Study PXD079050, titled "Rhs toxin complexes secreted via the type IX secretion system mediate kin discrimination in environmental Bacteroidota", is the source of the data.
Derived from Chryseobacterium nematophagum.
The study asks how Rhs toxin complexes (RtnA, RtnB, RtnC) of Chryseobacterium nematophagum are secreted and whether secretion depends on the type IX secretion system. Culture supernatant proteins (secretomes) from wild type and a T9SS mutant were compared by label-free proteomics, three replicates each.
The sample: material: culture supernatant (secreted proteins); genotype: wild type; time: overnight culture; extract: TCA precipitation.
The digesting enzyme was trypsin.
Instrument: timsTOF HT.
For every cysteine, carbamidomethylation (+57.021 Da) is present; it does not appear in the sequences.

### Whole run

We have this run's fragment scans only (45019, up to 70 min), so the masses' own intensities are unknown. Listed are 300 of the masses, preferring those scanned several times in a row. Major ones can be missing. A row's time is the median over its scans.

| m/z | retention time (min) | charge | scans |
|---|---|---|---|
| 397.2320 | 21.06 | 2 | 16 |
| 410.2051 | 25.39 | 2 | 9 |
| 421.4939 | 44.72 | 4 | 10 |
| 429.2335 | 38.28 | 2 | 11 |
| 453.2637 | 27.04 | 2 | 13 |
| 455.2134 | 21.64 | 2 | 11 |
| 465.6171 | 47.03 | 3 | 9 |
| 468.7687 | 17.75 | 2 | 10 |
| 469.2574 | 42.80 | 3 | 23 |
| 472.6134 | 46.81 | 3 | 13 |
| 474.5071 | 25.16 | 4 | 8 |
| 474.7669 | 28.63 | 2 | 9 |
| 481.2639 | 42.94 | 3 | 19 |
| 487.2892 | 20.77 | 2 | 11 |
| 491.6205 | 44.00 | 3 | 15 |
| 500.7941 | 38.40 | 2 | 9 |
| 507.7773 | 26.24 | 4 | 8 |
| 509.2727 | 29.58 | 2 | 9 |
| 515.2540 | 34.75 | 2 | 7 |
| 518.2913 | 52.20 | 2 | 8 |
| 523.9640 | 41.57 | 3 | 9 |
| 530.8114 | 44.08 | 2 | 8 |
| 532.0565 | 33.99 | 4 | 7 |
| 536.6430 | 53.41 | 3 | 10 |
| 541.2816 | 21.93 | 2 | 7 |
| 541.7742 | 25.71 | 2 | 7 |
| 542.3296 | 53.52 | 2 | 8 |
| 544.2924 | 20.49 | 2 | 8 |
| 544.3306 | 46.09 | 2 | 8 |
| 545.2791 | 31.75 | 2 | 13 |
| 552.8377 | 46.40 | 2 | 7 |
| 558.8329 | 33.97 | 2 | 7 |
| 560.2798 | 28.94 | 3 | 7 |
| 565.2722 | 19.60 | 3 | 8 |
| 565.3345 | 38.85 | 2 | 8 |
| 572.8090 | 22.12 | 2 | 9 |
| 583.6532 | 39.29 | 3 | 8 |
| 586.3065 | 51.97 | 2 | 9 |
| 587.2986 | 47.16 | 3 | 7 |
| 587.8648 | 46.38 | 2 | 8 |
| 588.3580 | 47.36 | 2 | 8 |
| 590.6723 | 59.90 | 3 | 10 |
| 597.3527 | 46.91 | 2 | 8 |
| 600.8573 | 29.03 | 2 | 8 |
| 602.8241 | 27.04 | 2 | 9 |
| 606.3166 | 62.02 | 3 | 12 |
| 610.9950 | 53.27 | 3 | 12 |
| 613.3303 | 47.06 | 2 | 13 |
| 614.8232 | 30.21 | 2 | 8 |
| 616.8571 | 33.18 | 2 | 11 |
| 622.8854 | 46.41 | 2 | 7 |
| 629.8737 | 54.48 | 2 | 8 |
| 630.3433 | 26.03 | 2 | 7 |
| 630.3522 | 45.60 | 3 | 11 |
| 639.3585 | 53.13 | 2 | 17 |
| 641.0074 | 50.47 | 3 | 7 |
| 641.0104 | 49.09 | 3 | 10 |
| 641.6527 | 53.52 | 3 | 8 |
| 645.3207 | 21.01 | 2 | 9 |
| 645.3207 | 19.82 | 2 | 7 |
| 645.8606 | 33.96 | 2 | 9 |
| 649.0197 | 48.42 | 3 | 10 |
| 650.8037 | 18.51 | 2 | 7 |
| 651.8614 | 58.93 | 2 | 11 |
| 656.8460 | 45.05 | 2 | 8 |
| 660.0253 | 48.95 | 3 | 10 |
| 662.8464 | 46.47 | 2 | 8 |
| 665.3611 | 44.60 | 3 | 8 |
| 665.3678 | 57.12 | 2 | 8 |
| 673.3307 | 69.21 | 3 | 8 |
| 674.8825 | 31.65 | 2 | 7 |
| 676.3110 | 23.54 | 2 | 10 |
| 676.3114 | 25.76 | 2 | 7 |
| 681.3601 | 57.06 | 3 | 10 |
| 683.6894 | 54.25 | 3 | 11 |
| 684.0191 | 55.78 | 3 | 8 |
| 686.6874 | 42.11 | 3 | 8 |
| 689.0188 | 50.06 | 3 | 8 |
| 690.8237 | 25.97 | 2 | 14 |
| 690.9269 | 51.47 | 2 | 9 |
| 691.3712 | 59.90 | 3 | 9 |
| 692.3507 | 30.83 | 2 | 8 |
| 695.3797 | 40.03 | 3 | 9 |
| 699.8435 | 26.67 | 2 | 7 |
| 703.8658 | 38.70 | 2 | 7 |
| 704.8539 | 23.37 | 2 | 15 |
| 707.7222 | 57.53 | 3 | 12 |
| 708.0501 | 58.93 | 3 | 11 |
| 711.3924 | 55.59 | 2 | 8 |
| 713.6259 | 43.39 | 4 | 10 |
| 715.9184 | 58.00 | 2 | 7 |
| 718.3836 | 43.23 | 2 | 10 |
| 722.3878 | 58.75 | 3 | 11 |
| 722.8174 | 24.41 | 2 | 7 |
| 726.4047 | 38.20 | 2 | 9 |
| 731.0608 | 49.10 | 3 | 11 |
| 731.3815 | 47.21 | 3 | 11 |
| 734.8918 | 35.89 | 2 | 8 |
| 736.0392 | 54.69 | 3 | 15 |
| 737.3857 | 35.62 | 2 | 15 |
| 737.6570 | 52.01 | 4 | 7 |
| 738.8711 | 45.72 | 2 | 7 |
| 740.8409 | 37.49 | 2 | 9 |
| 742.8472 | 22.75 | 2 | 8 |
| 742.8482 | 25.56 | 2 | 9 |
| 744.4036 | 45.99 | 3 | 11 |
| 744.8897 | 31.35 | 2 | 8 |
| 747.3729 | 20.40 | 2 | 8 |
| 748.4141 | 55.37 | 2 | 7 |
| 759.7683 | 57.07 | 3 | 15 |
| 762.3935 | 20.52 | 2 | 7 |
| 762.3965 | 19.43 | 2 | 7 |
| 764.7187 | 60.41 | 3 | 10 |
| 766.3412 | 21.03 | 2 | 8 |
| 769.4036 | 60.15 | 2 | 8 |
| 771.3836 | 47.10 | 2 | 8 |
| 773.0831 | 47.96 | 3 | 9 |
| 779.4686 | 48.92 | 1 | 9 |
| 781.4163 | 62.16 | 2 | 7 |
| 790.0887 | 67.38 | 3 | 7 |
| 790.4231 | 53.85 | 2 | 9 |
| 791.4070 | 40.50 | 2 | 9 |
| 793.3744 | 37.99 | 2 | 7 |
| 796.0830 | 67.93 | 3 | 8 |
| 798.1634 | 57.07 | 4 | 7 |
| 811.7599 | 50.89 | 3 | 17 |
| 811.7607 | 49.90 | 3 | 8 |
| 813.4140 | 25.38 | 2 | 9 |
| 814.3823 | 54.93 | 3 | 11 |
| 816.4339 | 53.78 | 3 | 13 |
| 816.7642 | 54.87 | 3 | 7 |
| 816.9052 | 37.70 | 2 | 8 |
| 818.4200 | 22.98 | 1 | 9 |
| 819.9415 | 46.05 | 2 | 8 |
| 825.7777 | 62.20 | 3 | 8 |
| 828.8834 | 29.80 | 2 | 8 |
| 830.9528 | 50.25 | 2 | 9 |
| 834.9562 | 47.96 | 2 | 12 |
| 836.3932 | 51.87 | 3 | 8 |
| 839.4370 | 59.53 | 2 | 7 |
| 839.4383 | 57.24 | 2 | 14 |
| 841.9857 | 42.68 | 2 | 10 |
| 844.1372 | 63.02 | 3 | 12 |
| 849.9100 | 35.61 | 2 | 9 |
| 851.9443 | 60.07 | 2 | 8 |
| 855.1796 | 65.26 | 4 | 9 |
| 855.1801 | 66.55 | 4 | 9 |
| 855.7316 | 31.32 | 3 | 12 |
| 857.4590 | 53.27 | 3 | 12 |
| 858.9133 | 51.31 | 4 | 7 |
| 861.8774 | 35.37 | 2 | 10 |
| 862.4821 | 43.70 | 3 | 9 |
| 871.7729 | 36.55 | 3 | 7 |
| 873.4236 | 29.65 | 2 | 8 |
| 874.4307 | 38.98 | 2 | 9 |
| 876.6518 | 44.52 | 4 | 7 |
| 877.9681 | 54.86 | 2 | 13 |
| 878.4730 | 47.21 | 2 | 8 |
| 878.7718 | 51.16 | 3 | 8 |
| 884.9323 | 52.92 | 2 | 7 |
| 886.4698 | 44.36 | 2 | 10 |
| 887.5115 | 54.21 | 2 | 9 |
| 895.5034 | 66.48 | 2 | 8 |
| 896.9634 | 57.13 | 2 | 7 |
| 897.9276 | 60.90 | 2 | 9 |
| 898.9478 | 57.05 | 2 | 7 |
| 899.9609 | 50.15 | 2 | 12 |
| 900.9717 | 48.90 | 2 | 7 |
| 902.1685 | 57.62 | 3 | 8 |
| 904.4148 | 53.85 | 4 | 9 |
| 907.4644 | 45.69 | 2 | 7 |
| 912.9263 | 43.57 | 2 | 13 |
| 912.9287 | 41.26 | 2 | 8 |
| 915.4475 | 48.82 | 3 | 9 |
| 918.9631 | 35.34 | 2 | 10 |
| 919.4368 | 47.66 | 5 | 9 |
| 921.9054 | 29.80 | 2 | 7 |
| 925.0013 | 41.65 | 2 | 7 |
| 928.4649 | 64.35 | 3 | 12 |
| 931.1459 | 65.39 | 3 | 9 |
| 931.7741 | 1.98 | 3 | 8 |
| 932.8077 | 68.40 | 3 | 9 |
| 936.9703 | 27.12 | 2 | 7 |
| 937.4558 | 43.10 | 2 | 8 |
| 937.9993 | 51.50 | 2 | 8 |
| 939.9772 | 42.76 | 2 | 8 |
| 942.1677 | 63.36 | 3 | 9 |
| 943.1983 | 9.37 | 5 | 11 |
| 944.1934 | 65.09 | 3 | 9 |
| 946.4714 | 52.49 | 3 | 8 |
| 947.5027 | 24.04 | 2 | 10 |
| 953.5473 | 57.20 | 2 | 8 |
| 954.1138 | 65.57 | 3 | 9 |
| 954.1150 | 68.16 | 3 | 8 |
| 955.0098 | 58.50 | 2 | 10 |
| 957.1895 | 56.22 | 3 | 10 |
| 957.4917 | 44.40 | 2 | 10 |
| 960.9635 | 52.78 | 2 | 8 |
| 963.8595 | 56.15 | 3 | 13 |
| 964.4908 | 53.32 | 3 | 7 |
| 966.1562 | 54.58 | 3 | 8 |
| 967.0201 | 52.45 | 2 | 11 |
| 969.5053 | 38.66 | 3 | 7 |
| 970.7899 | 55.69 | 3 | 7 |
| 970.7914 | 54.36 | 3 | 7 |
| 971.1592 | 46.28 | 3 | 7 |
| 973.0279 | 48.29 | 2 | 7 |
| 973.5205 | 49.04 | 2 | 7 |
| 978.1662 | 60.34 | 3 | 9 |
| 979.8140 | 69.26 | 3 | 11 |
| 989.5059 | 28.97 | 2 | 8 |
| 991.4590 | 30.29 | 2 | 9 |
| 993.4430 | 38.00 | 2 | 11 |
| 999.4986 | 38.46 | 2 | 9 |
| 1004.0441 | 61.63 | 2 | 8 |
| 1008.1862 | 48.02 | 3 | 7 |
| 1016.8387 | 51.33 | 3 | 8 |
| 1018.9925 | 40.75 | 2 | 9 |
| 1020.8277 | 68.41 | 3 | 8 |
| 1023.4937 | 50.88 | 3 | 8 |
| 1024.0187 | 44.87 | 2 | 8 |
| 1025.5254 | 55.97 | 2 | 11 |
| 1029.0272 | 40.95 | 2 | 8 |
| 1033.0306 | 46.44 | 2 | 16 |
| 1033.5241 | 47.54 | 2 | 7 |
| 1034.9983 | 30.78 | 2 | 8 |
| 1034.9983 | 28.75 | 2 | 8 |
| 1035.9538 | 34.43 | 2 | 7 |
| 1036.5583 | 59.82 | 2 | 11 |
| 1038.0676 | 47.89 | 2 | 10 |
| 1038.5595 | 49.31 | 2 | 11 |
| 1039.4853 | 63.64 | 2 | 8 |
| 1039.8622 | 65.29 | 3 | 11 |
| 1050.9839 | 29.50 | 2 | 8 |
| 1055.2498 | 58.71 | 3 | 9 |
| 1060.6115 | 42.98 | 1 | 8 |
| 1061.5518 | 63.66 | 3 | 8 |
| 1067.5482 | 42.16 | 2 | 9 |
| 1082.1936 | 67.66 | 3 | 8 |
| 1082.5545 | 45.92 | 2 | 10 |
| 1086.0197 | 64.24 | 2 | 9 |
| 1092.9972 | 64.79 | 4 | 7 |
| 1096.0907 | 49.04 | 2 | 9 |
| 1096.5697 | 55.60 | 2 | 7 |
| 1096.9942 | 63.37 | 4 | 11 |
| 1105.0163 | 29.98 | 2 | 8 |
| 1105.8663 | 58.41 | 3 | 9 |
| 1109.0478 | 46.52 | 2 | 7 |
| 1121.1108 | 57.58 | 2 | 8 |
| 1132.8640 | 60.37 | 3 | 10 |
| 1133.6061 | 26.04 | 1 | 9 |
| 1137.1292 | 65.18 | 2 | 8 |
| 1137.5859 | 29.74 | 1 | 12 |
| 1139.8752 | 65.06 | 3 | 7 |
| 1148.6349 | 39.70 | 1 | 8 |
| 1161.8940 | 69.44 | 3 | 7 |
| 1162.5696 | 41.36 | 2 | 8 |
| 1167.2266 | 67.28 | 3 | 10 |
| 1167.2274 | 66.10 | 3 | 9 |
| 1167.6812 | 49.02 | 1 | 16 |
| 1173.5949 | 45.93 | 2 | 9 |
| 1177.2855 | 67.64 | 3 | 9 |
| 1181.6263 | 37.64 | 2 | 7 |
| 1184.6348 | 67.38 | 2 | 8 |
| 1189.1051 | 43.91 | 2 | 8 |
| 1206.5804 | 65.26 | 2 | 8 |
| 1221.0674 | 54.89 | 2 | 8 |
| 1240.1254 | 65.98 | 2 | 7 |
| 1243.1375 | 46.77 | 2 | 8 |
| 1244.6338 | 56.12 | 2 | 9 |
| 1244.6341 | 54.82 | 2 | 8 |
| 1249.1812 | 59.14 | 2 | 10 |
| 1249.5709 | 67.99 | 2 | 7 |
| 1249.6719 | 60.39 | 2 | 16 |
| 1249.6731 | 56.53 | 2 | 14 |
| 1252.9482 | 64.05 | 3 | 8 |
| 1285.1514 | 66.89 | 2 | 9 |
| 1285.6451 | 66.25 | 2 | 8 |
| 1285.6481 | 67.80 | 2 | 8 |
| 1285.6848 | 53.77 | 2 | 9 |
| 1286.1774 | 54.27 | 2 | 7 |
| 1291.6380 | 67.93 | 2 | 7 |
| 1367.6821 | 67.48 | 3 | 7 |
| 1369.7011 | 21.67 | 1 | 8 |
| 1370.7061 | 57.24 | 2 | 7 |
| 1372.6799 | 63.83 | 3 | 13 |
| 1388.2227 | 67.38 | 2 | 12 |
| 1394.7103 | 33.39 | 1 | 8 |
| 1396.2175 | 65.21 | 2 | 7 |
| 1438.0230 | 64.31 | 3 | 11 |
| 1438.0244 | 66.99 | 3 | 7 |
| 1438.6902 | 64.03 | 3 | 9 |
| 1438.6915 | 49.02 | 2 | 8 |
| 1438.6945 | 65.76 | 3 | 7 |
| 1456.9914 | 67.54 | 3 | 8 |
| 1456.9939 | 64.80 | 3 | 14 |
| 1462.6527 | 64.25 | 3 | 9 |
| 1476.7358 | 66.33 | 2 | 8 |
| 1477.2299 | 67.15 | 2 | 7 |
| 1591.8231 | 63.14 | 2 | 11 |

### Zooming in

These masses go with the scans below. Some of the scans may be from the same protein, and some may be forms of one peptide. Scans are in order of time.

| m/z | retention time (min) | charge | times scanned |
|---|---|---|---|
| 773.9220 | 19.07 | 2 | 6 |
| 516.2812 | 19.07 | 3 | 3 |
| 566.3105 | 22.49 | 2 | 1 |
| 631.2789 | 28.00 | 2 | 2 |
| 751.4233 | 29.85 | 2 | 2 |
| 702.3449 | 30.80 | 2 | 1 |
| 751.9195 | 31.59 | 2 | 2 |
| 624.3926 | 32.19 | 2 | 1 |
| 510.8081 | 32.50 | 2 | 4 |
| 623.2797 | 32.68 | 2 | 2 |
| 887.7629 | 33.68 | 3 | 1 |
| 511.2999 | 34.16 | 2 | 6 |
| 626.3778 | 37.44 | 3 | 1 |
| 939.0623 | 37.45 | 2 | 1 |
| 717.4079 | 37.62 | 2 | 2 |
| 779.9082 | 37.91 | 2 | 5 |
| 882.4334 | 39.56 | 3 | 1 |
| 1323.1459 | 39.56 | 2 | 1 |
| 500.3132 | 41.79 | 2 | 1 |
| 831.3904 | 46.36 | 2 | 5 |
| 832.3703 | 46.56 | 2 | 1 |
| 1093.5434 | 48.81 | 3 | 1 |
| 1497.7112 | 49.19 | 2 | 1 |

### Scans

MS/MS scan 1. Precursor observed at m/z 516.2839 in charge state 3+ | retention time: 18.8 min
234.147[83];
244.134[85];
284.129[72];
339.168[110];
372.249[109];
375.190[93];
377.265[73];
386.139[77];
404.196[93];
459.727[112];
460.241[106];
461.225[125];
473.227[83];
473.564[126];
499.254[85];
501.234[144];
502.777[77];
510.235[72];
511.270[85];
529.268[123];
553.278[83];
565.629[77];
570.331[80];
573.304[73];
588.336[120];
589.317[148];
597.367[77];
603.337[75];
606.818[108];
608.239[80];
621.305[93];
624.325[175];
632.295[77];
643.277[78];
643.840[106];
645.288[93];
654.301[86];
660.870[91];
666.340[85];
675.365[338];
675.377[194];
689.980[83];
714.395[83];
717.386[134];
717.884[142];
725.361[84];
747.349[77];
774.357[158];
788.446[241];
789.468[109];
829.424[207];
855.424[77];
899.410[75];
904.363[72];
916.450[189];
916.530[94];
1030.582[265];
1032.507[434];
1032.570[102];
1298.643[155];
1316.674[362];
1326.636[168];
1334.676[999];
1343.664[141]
Possible peptides:
* LVSSEDKISPDTKK [high, 99%]
What each peak is: y5-H2O 570.331; y5 588.336; y11++ 624.325; y6 675.365; y13++ 717.386; y13++ iso1 717.884; y7 788.446; y8 916.530; y12-H2O 1316.674; y12 1334.676

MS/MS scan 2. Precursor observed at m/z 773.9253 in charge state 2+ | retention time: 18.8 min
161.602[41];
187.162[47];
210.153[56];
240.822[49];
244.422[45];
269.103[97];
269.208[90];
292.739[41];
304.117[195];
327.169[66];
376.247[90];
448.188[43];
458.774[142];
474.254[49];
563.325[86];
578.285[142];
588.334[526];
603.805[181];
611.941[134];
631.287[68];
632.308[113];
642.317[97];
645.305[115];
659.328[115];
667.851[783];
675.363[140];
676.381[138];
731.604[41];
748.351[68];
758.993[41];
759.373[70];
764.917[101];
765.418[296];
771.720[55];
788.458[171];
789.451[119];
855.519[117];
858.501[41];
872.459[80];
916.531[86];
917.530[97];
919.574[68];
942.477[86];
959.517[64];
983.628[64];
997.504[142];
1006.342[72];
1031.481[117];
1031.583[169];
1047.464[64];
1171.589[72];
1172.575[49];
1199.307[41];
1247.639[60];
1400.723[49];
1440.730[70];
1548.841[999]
Same neutral mass as scan 1, at another charge and at about the same time. Recurring here: scan 1's y5, y6, y7 and y8.
Possible peptides:
* LVSSEDKISPDTKK [high, 99%]
What each peak is: y8++ 458.774; y4-NH3 474.254; y5 588.334; b6 631.287; y12-NH3++ 659.328; y12++ 667.851; y6 675.363; b7 759.373; precursor-H2O++ 764.917; precursor-NH3++ 765.418; y7 788.458; b8 872.459; y8 916.531; y8 iso1 917.530; b9-NH3 942.477; b9 959.517; y9 1031.583; b11 1171.589; y11 1247.639; b13 1400.723

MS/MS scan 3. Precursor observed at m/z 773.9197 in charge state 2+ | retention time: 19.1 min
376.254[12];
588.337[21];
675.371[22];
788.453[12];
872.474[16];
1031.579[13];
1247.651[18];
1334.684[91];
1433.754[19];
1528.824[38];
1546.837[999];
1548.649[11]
The same neutral mass as scan 1, at another charge and at about the same time. Shared peaks include scan 1's y5, y6, y7 and y12.
Possible peptides:
* LVSSEDKISPDTKK [high, 99%]
What each peak is: y3 376.254; y5 588.337; y6 675.371; y7 788.453; b8 872.474; y9 1031.579; y11 1247.651; y12 1334.684; y13 1433.754; precursor 1546.837

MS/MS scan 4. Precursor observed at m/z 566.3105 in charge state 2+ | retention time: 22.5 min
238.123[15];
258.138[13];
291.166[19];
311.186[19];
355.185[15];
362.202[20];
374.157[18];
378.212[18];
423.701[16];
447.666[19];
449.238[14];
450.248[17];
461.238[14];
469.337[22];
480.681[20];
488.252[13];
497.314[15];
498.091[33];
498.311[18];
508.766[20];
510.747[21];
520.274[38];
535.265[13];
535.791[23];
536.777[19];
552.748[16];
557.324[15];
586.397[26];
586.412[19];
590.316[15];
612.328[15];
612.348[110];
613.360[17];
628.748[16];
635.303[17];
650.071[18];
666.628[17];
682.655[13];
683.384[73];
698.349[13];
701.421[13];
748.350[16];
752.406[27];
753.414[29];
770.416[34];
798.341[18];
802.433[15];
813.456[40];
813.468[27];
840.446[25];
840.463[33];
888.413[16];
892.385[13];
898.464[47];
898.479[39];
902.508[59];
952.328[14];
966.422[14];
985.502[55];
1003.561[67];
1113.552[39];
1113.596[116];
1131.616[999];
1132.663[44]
Possible peptides:
* RGLGLN(+0.98)ASAGSK [high, 98%]
What each peak is: y3 291.166; y4 362.202; y5 449.238; y11++ 488.252; b5 497.314; y6 520.274; b6 612.348; y7 635.303; b7 683.384; b8-H2O 752.406; b8 770.416; b10 898.479; b11 985.502; precursor 1131.616

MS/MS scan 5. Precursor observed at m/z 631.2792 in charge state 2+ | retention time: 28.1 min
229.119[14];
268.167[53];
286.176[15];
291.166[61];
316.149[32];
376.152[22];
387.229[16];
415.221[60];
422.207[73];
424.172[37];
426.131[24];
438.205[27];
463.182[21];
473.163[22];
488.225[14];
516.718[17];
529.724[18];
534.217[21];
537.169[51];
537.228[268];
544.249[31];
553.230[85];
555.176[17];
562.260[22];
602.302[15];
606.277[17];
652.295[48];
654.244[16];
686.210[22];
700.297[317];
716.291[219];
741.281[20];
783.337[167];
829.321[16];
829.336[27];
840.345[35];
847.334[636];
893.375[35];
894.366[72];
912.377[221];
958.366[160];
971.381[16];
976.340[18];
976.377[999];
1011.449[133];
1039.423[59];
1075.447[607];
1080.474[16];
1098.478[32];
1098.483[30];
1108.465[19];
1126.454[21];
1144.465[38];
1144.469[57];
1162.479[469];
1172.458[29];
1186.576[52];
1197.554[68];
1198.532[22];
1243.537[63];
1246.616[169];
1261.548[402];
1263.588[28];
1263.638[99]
Possible peptides:
* VSVEM(+15.99)YDMSGK [high, 98%]
What each peak is: int. VE 229.119; b3-H2O 268.167; b3 286.176; y3 291.166; int. SVE 316.149; int. VEM(+15.99) 376.152; b4 415.221; y4 422.207; y7++ 424.172; int. M(+15.99)YD 426.131; y5 537.228; b5-H2O 544.249; int. EM(+15.99)YD 555.176; b5 562.260; y6 700.297; y7-CH4SO 783.337; y7-H2O 829.321; b7 840.345; y7 847.334; y8-CH4SO 912.377; y8-H2O 958.366; b8 971.381; y8 976.377; y9-CH4SO 1011.449; y9 1075.447; y10-CH4SO 1098.478; y10-H2O 1144.465; y10 1162.479; precursor 1261.548

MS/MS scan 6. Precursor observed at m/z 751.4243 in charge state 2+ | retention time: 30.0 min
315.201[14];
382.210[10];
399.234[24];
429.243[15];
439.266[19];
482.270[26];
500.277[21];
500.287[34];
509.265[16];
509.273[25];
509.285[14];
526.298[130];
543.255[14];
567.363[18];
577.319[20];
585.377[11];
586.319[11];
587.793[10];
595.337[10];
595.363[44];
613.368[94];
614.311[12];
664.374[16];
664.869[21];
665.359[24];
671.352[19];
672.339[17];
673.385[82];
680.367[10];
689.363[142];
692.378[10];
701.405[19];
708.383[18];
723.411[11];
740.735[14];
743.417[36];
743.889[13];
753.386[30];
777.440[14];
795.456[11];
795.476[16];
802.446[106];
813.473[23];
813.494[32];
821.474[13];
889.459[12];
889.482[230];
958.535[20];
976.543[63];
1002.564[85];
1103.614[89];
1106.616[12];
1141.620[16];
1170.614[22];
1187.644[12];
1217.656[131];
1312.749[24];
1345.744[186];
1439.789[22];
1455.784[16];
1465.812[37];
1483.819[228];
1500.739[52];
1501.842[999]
Possible peptides:
* GVKNTISIYPNPAK [high, 99%]
What each peak is: y3 315.201; b4-NH3 382.210; b4 399.234; y4 429.243; b5-H2O 482.270; b5 500.287; y5-NH3 509.273; y5 526.298; a6 585.377; b6-H2O 595.363; b6 613.368; y12-H2O++ 664.374; y12-NH3++ 664.869; y6-NH3 672.339; y12++ 673.385; y6 689.363; b8-H2O 795.476; y7 802.446; b8 813.473; y8 889.482; b9-H2O 958.535; b9 976.543; y9 1002.564; y10 1103.614; b11-NH3 1170.614; b11 1187.644; y11 1217.656; y12 1345.744; precursor 1501.842

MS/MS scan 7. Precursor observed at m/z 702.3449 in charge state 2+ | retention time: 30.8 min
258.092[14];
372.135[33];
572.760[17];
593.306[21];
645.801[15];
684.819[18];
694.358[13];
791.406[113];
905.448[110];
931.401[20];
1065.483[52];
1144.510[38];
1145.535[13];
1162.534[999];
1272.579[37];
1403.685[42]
Possible peptides:
* LQPCNPTFVDGR [high, 99%]
What each peak is: int. PC 258.092; int. PCN 372.135; y10-H2O++ 572.760; y5 593.306; y11++ 645.801; y6 694.358; y7 791.406; y8 905.448; y9 1065.483; y10 1162.534; y11-H2O 1272.579; precursor 1403.685

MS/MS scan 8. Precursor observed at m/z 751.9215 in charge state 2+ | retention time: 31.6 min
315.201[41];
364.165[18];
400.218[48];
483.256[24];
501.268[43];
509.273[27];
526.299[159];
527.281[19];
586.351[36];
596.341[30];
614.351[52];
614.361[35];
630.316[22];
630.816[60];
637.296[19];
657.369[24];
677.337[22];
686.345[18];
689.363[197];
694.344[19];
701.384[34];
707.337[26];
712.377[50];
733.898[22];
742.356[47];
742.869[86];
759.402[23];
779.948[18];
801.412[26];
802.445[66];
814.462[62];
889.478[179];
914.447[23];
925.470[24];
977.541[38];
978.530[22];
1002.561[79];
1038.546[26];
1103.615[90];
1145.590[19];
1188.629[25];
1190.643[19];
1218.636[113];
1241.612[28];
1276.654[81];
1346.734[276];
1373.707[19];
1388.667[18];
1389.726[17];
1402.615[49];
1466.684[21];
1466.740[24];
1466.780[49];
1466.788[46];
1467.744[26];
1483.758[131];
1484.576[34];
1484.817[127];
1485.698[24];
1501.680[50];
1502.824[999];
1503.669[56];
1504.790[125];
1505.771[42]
Against scan 6, the neutral mass is about 0.99 Da heavier. The peaks in common include scan 6's y3, y5, y6, y7, y8, y9 and y10. Shifted by that mass: scan 6's b4 to 400.218, b6 to 614.351, b8 to 814.462, b9 to 977.541, b11 to 1188.629.
Possible peptides:
* GVKN(+0.98)TISIYPNPAK [high, 99%]
What each peak is: y3 315.201; b4 400.218; b5-H2O 483.256; b5 501.268; y5-NH3 509.273; y5 526.299; b6-H2O 596.341; b6 614.351; y6 689.363; b7 701.384; y7 802.445; b8 814.462; y8 889.478; b9 977.541; y9 1002.561; y10 1103.615; b11 1188.629; y11 1218.636; y12 1346.734; precursor 1502.824

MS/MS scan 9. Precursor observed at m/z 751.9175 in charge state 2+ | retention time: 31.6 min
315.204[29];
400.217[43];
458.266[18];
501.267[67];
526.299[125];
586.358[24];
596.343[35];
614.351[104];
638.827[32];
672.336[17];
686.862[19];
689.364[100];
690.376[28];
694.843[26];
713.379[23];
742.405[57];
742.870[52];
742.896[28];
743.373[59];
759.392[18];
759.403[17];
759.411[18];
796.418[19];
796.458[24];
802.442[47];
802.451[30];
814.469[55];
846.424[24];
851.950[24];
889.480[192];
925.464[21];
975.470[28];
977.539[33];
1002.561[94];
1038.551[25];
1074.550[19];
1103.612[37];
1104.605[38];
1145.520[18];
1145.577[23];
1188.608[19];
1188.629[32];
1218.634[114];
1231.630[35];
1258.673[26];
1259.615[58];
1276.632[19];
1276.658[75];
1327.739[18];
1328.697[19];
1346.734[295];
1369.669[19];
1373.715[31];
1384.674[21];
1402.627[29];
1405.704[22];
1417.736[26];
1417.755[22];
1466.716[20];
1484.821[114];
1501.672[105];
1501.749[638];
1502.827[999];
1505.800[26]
The same precursor as scan 8 and at about the same time. The peaks in common include scan 8's y5, y6, y7, y8, y9, y10, y11 and y12.
Possible peptides:
* GVKN(+0.98)TISIYPNPAK [high, 99%]
What each peak is: y3 315.204; b4 400.217; b5 501.267; y5 526.299; a6 586.358; b6-H2O 596.343; b6 614.351; y6-NH3 672.336; y6 689.364; b8-H2O 796.458; y7 802.442; b8 814.469; y8 889.480; b9 977.539; y9 1002.561; y10 1103.612; b11 1188.629; y11 1218.634; y12 1346.734; precursor 1502.827

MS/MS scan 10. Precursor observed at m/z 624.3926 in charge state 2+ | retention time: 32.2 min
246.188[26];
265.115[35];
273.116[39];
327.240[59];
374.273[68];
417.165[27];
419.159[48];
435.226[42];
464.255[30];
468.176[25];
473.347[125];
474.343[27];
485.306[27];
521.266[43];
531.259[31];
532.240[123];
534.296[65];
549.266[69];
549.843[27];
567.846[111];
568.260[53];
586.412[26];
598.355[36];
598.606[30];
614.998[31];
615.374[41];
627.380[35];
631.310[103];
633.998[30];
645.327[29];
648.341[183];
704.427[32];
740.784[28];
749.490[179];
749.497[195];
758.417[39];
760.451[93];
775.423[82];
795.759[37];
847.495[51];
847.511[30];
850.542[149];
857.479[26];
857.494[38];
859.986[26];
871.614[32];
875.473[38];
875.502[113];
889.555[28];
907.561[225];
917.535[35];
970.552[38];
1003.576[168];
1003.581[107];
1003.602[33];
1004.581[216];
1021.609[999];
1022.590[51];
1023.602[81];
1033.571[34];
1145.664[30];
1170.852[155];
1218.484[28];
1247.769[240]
Possible peptides:
* LINGTYIVKVK [high, 99%]
What each peak is: int. VKV 327.240; y3 374.273; int. GTYI 435.226; y4 473.347; y10++ 567.846; precursor-H2O++ 615.374; b6-NH3 645.327; y6 749.490; b7-NH3 758.417; b7 775.423; y7 850.542; b8-NH3 857.479; y8-H2O 889.555; y8 907.561; y9-H2O 1003.602; y9-NH3 1004.581; y9 1021.609; precursor 1247.769

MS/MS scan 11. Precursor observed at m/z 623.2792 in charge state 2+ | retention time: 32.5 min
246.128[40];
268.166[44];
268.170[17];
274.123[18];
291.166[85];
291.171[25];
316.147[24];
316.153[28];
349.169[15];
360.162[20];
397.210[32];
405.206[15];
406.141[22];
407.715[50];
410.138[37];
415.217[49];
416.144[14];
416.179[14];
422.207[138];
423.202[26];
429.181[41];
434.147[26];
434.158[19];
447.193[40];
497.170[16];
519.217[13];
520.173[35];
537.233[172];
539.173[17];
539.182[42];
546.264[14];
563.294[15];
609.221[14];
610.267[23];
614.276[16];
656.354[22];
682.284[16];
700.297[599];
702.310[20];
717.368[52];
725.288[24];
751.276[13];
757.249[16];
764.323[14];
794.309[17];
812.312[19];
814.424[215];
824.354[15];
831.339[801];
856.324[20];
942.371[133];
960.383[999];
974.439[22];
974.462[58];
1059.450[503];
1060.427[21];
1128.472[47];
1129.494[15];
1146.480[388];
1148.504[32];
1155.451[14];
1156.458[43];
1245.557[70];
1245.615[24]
Relative to scan 5, this peptide measures about 16.00 Da lighter. Shared peaks include that scan's b4, y3, y4, y5 and y6. Moved by the same mass: scan 5's b5 to 546.264, b7 to 824.354, y7 to 831.339, y8 to 960.383, y9 to 1059.450.
Possible peptides:
* VSVEMYDMSGK [high, 99%]
What each peak is: b3-H2O 268.166; y3 291.166; int. SVE 316.153; int. VEM 360.162; b4-H2O 397.210; int. MYD 410.138; b4 415.217; y4 422.207; int. SVEM 447.193; int. YDMS 497.170; y5-H2O 519.217; y5 537.233; int. EMYD 539.182; b5 546.264; precursor-H2O++ 614.276; y6-H2O 682.284; y6 700.297; b7 824.354; y7 831.339; y8-H2O 942.371; y8 960.383; y9 1059.450; y10-H2O 1128.472; y10 1146.480; precursor 1245.557

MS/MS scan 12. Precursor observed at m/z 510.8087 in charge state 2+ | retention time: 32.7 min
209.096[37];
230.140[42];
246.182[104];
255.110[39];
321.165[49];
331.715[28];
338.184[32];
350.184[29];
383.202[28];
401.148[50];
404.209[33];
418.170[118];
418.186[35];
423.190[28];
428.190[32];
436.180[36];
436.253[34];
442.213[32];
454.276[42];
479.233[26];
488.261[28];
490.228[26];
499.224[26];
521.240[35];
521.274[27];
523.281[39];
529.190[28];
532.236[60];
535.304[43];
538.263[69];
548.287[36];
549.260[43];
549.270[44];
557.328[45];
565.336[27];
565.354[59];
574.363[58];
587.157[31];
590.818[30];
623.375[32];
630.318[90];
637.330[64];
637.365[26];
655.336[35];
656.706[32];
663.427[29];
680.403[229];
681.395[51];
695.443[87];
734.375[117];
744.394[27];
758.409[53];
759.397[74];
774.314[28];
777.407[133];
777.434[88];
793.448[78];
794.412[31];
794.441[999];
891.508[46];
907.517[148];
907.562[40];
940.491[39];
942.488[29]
Compared with scan 10, this peptide measures about 227.17 Da lighter. Shifted by that mass: scan 10's y4 to 246.182 (y2 here), y7 to 623.375 (y5 here), y8 to 680.403 (y6 here), y9 to 794.441 (y7 here).
Possible peptides:
* LINGTYIVK [high, 99%]
What each peak is: y2 246.182; int. NGTY 436.180; y5 623.375; y6 680.403; b7-NH3 758.409; y7-NH3 777.407; y7 794.441; y8 907.517

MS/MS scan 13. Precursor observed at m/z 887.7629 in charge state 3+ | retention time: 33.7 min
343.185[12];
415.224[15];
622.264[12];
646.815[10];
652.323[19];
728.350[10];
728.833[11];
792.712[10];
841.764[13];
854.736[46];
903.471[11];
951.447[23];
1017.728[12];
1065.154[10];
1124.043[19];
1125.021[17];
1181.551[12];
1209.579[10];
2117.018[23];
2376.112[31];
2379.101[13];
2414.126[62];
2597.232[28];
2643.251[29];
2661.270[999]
Possible peptides:
* VSVEMYDM(+15.99)SGKLVSSEDKISPDTK [low, 50%]
* VSVEM(+15.99)YDMSGKLVSSEDKISPDTK [low, 40%]
The peaks do not settle the modification site.
What each peak is for the first candidate: b4 415.224; b11++ 622.264; b13++ 728.350; y21+++ 792.712; y23+++ 854.736; y8 903.471; y20++ 1124.043; y21 2376.112; b22 2414.126; precursor 2661.270

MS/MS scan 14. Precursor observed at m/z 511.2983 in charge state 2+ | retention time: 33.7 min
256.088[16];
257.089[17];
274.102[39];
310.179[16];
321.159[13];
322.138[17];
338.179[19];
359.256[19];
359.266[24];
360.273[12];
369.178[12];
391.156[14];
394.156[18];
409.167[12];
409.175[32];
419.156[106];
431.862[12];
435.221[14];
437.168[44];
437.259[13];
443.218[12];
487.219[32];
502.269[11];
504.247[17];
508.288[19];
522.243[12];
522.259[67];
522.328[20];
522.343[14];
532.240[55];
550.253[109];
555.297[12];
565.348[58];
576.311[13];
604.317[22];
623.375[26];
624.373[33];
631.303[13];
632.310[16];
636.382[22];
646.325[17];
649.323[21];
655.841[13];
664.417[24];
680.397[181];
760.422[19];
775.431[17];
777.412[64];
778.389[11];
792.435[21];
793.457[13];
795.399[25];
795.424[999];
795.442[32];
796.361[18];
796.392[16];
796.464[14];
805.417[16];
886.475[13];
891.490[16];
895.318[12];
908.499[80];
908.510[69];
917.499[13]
Compared with scan 12, this peptide measures about 0.98 Da heavier. The peaks in common include that scan's y5 and y6. Moved by the same mass: that scan's y7 to 795.424, y8 to 908.510.
Possible peptides:
* LIN(+0.98)GTYIVK [high, 99%]
What each peak is: int. N(+0.98)GT 274.102; int. GTY 322.138; y3 359.266; int. GTYI 435.221; int. N(+0.98)GTY 437.168; y4 522.328; y5 623.375; y6 680.397; y7-H2O 777.412; y7 795.424; y8-NH3 891.490; y8 908.510

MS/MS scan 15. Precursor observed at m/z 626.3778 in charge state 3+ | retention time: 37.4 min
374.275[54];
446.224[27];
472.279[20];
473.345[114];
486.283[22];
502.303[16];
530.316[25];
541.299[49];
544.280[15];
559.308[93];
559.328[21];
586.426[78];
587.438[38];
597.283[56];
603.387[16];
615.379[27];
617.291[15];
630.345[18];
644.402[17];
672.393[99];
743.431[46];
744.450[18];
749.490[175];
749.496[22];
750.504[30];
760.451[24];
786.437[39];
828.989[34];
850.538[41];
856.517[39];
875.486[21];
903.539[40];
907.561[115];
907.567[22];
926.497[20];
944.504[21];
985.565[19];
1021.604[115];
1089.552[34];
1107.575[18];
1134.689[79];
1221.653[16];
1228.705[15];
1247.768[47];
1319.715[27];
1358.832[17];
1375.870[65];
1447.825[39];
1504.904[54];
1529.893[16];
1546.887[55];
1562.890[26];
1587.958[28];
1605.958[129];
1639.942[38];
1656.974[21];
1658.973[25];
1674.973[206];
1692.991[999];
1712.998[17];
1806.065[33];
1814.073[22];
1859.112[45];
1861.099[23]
Relative to scan 10, this peptide measures about 629.34 Da heavier. Recurring here: scan 10's y3, y4, y6, y7, y8 and y9.
Possible peptides:
* AISTEKLINGTYIVKVK [high, 99%]
What each peak is: y3 374.275; int. STEK 446.224; int. TEKL 472.279; y4 473.345; y9-H2O++ 502.303; y10-NH3++ 559.328; y5 586.426; y11-H2O++ 615.379; b6 630.345; b7 743.431; y13-NH3++ 744.450; y6 749.490; y7 850.538; b8 856.517; y16++ 903.539; y8 907.561; y9 1021.604; y10 1134.689; y11 1247.768; y12-NH3 1358.832; y12 1375.870; y13 1504.904; y14-H2O 1587.958; y14 1605.958; y15-H2O 1674.973; y15 1692.991; b16-H2O 1712.998; y16 1806.065

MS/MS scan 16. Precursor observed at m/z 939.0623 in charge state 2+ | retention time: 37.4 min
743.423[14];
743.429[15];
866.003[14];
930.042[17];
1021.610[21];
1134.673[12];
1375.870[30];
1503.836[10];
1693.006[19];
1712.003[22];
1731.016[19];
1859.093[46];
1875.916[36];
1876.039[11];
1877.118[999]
The same neutral mass as scan 15, at another charge and at about the same time. The peaks in common include that scan's b7, y9, y10, y12 and y15.
Possible peptides:
* AISTEKLINGTYIVKVK [fairly high, 90%]
What each peak is: b14-H2O++ 743.423; b7 743.429; b16++ 866.003; precursor-H2O++ 930.042; y9 1021.610; y10 1134.673; y12 1375.870; b14 1503.836; y15 1693.006; b16 1731.016; precursor 1877.118

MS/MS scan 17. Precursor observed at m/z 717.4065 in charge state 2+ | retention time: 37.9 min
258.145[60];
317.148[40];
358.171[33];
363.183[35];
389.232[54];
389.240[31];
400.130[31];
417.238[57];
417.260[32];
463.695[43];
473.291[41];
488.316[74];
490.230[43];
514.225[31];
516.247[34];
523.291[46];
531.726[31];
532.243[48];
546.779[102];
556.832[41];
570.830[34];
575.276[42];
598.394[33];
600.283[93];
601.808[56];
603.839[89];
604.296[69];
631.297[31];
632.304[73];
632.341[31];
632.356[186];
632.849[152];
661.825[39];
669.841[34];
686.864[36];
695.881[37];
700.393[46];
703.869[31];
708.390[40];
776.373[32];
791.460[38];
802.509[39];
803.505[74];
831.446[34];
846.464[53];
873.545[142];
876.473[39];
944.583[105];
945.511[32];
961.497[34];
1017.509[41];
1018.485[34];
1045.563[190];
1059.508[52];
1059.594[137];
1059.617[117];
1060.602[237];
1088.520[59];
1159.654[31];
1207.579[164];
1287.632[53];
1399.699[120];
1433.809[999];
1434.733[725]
Possible peptides:
* GLGFDAASKVVIEK [high, 99%]
What each peak is: y2-H2O 258.145; y3 389.240; y4 488.316; b5 490.230; b11++ 523.291; b12-H2O++ 570.830; y11++ 603.839; b7 632.304; y12++ 632.356; precursor-H2O++ 708.390; y7 802.509; y8 873.545; y9 944.583; b11 1045.563; y10 1059.594; precursor 1433.809

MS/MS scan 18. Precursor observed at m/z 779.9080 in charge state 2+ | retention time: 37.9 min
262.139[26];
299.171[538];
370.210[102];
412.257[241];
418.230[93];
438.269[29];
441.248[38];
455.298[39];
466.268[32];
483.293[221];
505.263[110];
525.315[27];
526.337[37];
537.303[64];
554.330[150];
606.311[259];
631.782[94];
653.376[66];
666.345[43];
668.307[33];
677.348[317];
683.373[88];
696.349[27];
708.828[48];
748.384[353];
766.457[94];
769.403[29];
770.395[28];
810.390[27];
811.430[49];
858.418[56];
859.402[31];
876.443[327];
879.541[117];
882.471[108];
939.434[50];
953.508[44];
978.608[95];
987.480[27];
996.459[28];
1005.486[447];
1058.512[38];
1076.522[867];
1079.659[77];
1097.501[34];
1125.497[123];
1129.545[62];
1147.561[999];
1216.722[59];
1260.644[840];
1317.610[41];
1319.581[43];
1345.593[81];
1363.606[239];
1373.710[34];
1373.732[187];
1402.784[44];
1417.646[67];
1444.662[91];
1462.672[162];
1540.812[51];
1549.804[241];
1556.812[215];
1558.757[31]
Possible peptides:
* NAILAAEQAATSGVDK [high, 99%]
What each peak is: y2 262.139; b3 299.171; b4 412.257; y4 418.230; a5 455.298; b5-NH3 466.268; b5 483.293; y5 505.263; a6 526.337; b6-NH3 537.303; b6 554.330; y6 606.311; b7-NH3 666.345; y7 677.348; b7 683.373; y8 748.384; b8 811.430; y9 876.443; b9 882.471; b10 953.508; y10-H2O 987.480; y10 1005.486; y11-H2O 1058.512; y11 1076.522; y12-H2O 1129.545; y12 1147.561; y13 1260.644; y14 1373.732

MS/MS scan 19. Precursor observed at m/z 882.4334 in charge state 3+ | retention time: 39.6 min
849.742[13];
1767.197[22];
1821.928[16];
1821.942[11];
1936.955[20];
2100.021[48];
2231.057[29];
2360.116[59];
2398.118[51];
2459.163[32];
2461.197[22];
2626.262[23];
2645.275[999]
Compared with scan 11, this peptide measures about 1399.73 Da heavier. Shifted by that mass: scan 11's y4 to 1821.928 (y17 here), y5 to 1936.955 (y18 here), y6 to 2100.021 (y19 here), y7 to 2231.057 (y20 here), y8 to 2360.116 (y21 here).
Possible peptides:
* VSVEMYDMSGKLVSSEDKISPDTK [fairly high, 90%]
What each peak is: y17 1821.928; y18 1936.955; y19 2100.021; y20 2231.057; y21 2360.116; b22 2398.118; y22 2459.163; precursor 2645.275

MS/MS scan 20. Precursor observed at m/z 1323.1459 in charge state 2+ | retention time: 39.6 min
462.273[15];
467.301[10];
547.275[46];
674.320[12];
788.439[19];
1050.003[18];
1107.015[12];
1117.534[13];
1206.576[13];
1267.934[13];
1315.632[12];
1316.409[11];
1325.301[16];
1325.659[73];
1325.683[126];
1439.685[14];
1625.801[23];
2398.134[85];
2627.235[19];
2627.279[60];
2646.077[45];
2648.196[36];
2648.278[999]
Possible peptides:
* VSVEMYDMSGKLVSSEDKISPDTK [low, 60%]
What each peak is: y5 547.275; y7 788.439; b19++ 1050.003; y20-H2O++ 1107.015; y11 1206.576; b13 1439.685; b22 2398.134

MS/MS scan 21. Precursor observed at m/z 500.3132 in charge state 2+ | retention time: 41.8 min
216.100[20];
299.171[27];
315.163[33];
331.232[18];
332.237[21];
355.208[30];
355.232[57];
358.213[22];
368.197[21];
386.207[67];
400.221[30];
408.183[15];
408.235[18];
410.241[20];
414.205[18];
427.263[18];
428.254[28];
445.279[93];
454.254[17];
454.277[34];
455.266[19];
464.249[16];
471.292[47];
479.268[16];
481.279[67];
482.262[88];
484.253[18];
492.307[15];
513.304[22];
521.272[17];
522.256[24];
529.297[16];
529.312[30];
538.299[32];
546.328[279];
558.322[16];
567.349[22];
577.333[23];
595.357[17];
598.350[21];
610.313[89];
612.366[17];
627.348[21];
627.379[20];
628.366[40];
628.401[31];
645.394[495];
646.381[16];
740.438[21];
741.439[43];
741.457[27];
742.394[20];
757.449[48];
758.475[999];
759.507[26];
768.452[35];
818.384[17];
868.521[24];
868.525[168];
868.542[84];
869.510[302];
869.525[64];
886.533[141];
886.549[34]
Possible peptides:
* LQLVTNALK [high, 99%]
What each peak is: int. NAL 299.171; int. VTN 315.163; y3 331.232; b3 355.232; int. TNAL 400.221; y4-H2O 427.263; y4-NH3 428.254; y4 445.279; y5-NH3 529.297; y5 546.328; y6-H2O 627.379; y6-NH3 628.366; y6 645.394; b7 740.438; y7-NH3 741.457; y7 758.475; y8-H2O 868.525; y8-NH3 869.510; y8-H2O iso1 869.525; y8 886.533

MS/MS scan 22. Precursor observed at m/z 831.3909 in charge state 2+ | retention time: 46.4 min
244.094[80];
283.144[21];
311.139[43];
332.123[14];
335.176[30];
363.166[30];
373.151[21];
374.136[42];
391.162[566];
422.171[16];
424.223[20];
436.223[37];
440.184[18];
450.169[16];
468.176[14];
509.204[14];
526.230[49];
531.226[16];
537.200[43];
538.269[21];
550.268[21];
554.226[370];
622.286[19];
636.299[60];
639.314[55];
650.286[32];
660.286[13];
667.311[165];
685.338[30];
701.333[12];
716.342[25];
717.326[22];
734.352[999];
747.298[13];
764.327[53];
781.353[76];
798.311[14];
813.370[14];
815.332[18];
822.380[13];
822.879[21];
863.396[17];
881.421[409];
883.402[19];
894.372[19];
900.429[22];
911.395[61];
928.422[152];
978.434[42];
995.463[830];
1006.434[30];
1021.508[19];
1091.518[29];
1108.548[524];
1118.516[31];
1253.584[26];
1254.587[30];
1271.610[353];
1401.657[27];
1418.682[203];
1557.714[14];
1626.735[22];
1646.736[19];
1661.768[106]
Possible peptides:
* NEFYINFPSNTMGK [high, 99%]
What each peak is: b2 244.094; int. FY-CO 283.144; int. FY 311.139; y3 335.176; a3 363.166; b3-H2O 373.151; b3-NH3 374.136; b3 391.162; int. EFY-H2O 422.171; int. FYI 424.223; y4 436.223; int. EFY 440.184; a4 526.230; int. PSNTM 531.226; b4-NH3 537.200; int. FYIN 538.269; y5 550.268; b4 554.226; a5 639.314; b5-NH3 650.286; b5 667.311; y12-NH3++ 701.333; y7-H2O 716.342; y7-NH3 717.326; y7 734.352; b6-NH3 764.327; b6 781.353; precursor-H2O++ 822.380; precursor-NH3++ 822.879; y8 881.421; a7 900.429; b7-NH3 911.395; b7 928.422; y9-NH3 978.434; y9 995.463; y10-NH3 1091.518; y10 1108.548; y11-NH3 1254.587; y11 1271.610; y12-NH3 1401.657; y12 1418.682; precursor 1661.768

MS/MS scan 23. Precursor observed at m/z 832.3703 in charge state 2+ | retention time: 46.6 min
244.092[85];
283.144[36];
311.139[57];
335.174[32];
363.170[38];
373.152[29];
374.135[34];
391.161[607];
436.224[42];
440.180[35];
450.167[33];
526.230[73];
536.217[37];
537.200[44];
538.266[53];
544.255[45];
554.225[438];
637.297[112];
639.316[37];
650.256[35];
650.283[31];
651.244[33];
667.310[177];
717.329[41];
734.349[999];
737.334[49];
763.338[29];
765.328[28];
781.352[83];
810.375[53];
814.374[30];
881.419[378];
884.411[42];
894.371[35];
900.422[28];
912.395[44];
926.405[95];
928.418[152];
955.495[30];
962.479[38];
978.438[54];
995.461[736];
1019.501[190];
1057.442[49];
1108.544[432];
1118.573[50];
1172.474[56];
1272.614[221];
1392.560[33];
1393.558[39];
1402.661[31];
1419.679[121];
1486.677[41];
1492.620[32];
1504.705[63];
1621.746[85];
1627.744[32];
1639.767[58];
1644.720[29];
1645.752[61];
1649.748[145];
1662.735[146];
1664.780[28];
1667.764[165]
Possible peptides:
* NEFYIN(+0.98)FPSNTMGK picked at isotope +1 [fairly high, 90%]
What each peak is: b2 244.092; int. FY-CO 283.144; int. FY 311.139; y3 335.174; a3 363.170; b3-H2O 373.152; b3-NH3 374.135; b3 391.161; y4 436.224; int. EFY 440.180; a4 526.230; b4-H2O 536.217; b4-NH3 537.200; b4 554.225; y6 637.297; a5 639.316; b5-NH3 650.283; b5 667.310; y7-NH3 717.329; y7 734.349; y8 881.419; y9-H2O 978.438

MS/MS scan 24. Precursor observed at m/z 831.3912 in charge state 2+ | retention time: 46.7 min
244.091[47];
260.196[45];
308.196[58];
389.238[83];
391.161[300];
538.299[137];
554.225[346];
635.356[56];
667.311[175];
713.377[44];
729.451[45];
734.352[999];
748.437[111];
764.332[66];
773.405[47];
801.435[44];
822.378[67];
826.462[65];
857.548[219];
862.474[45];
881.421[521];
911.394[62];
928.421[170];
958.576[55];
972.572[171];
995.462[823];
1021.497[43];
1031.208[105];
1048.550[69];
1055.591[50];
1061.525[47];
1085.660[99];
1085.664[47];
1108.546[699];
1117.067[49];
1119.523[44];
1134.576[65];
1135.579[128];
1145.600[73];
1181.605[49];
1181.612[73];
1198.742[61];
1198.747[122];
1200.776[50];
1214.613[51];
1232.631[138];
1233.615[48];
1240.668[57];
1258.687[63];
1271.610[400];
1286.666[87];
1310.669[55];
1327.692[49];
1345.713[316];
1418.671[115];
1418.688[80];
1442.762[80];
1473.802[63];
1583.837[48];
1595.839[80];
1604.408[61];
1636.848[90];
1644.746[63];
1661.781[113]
Same precursor as scan 22 and at about the same time. Shared peaks include that scan's b5, b7, y7, y8, y9, y10, y11 and y12.
Possible peptides:
* NEFYINFPSNTMGK [fairly high, 90%]
What each peak is: b2 244.091; b3 391.161; b4 554.225; b5 667.311; y7 734.352; b6-NH3 764.332; precursor-H2O++ 822.378; y8 881.421; b7-NH3 911.394; b7 928.421; y9 995.462; y10 1108.546; y11 1271.610; y12 1418.671

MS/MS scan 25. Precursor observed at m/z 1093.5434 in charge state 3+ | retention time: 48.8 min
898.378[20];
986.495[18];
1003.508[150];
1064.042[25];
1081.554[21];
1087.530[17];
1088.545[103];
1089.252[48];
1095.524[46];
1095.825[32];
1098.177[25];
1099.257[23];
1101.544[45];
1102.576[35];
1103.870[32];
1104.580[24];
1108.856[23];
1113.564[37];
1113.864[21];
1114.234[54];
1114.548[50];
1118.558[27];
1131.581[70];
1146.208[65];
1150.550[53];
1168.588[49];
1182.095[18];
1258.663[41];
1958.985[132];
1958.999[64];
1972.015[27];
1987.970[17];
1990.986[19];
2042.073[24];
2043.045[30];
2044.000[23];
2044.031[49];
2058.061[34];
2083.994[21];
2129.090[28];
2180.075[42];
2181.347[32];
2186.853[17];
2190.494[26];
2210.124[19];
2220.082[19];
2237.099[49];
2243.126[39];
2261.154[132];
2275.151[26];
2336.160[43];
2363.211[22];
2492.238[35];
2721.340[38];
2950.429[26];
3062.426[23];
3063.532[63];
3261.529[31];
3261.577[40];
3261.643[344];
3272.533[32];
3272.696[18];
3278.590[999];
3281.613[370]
Possible peptides:
* TNINDQTESFAVPAECNLSQLATDEVKGVK [fairly high, 90%]
What each peak is: precursor-H2O+++ 1087.530; y22++ 1182.095; y18 1958.985; y19 2058.061; y20 2129.090; y22 2363.211; y23 2492.238; y25 2721.340; y27 2950.429; y28 3063.532; precursor 3278.590

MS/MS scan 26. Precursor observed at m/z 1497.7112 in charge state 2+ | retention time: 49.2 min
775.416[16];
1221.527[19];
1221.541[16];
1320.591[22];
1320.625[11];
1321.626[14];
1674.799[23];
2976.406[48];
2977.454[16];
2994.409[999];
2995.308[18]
Possible peptides:
* TNINDQTESFAVPAECNLSQLATDEVK [low, 60%]
What each peak is: y7 775.416; b11 1221.541; b12 1320.591; y15 1674.799; precursor 2994.409

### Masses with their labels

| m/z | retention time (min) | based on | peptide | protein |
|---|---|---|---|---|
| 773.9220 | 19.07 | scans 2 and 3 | LVSSEDKISPDTKK | T9SS C-terminal target domain-containing protein (A0A3M7L755) |
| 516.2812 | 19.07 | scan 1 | LVSSEDKISPDTKK | T9SS C-terminal target domain-containing protein (A0A3M7L755) |
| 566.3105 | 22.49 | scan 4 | RGLGLN(+0.98)ASAGSK | T9SS C-terminal target domain-containing protein (A0A3M7L755) |
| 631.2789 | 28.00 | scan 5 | VSVEM(+15.99)YDMSGK | T9SS C-terminal target domain-containing protein (A0A3M7L755) |
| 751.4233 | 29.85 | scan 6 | GVKNTISIYPNPAK | T9SS C-terminal target domain-containing protein (A0A3M7L755) |
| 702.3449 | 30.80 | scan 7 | LQPCNPTFVDGR | T9SS C-terminal target domain-containing protein (A0A3M7L755) |
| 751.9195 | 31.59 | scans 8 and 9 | GVKN(+0.98)TISIYPNPAK | T9SS C-terminal target domain-containing protein (A0A3M7L755) |
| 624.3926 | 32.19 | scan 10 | LINGTYIVKVK | T9SS C-terminal target domain-containing protein (A0A3M7L755) |
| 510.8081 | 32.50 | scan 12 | LINGTYIVK | T9SS C-terminal target domain-containing protein (A0A3M7L755) |
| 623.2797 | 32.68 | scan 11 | VSVEMYDMSGK | T9SS C-terminal target domain-containing protein (A0A3M7L755) |
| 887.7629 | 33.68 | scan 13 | VSVEMYDM(+15.99)SGKLVSSEDKISPDTK (site uncertain) | T9SS C-terminal target domain-containing protein (A0A3M7L755) |
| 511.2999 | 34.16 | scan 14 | LIN(+0.98)GTYIVK | T9SS C-terminal target domain-containing protein (A0A3M7L755) |
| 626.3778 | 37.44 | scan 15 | AISTEKLINGTYIVKVK | T9SS C-terminal target domain-containing protein (A0A3M7L755) |
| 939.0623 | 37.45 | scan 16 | AISTEKLINGTYIVKVK | T9SS C-terminal target domain-containing protein (A0A3M7L755) |
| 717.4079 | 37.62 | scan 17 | GLGFDAASKVVIEK | T9SS C-terminal target domain-containing protein (A0A3M7L755) |
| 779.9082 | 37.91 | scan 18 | NAILAAEQAATSGVDK | T9SS C-terminal target domain-containing protein (A0A3M7L755) |
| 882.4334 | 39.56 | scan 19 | VSVEMYDMSGKLVSSEDKISPDTK | T9SS C-terminal target domain-containing protein (A0A3M7L755) |
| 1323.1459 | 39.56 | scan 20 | VSVEMYDMSGKLVSSEDKISPDTK (uncertain) | T9SS C-terminal target domain-containing protein (A0A3M7L755), if the peptide is right |
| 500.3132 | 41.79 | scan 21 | LQLVTNALK | T9SS C-terminal target domain-containing protein (A0A3M7L755) |
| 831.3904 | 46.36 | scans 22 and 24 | NEFYINFPSNTMGK | T9SS C-terminal target domain-containing protein (A0A3M7L755) |
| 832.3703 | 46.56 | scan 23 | NEFYIN(+0.98)FPSNTMGK picked at isotope +1 | T9SS C-terminal target domain-containing protein (A0A3M7L755) |
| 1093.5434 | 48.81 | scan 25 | TNINDQTESFAVPAECNLSQLATDEVKGVK | T9SS C-terminal target domain-containing protein (A0A3M7L755) |
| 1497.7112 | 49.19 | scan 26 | TNINDQTESFAVPAECNLSQLATDEVK (uncertain) | T9SS C-terminal target domain-containing protein (A0A3M7L755), if the peptide is right |

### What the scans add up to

- Scans 1, 2, 3, 4, 5, 6, 7, 8, 9, 10, 11, 12, 13, 14, 15, 16, 17, 18, 19, 21, 22, 23, 24 and 25: 14 peptides of T9SS C-terminal target domain-containing protein (D1632_13320, A0A3M7L755). These scans cover residues 698-734 and 744-866 of its 866 residues. Scans 20 and 26 may belong here too.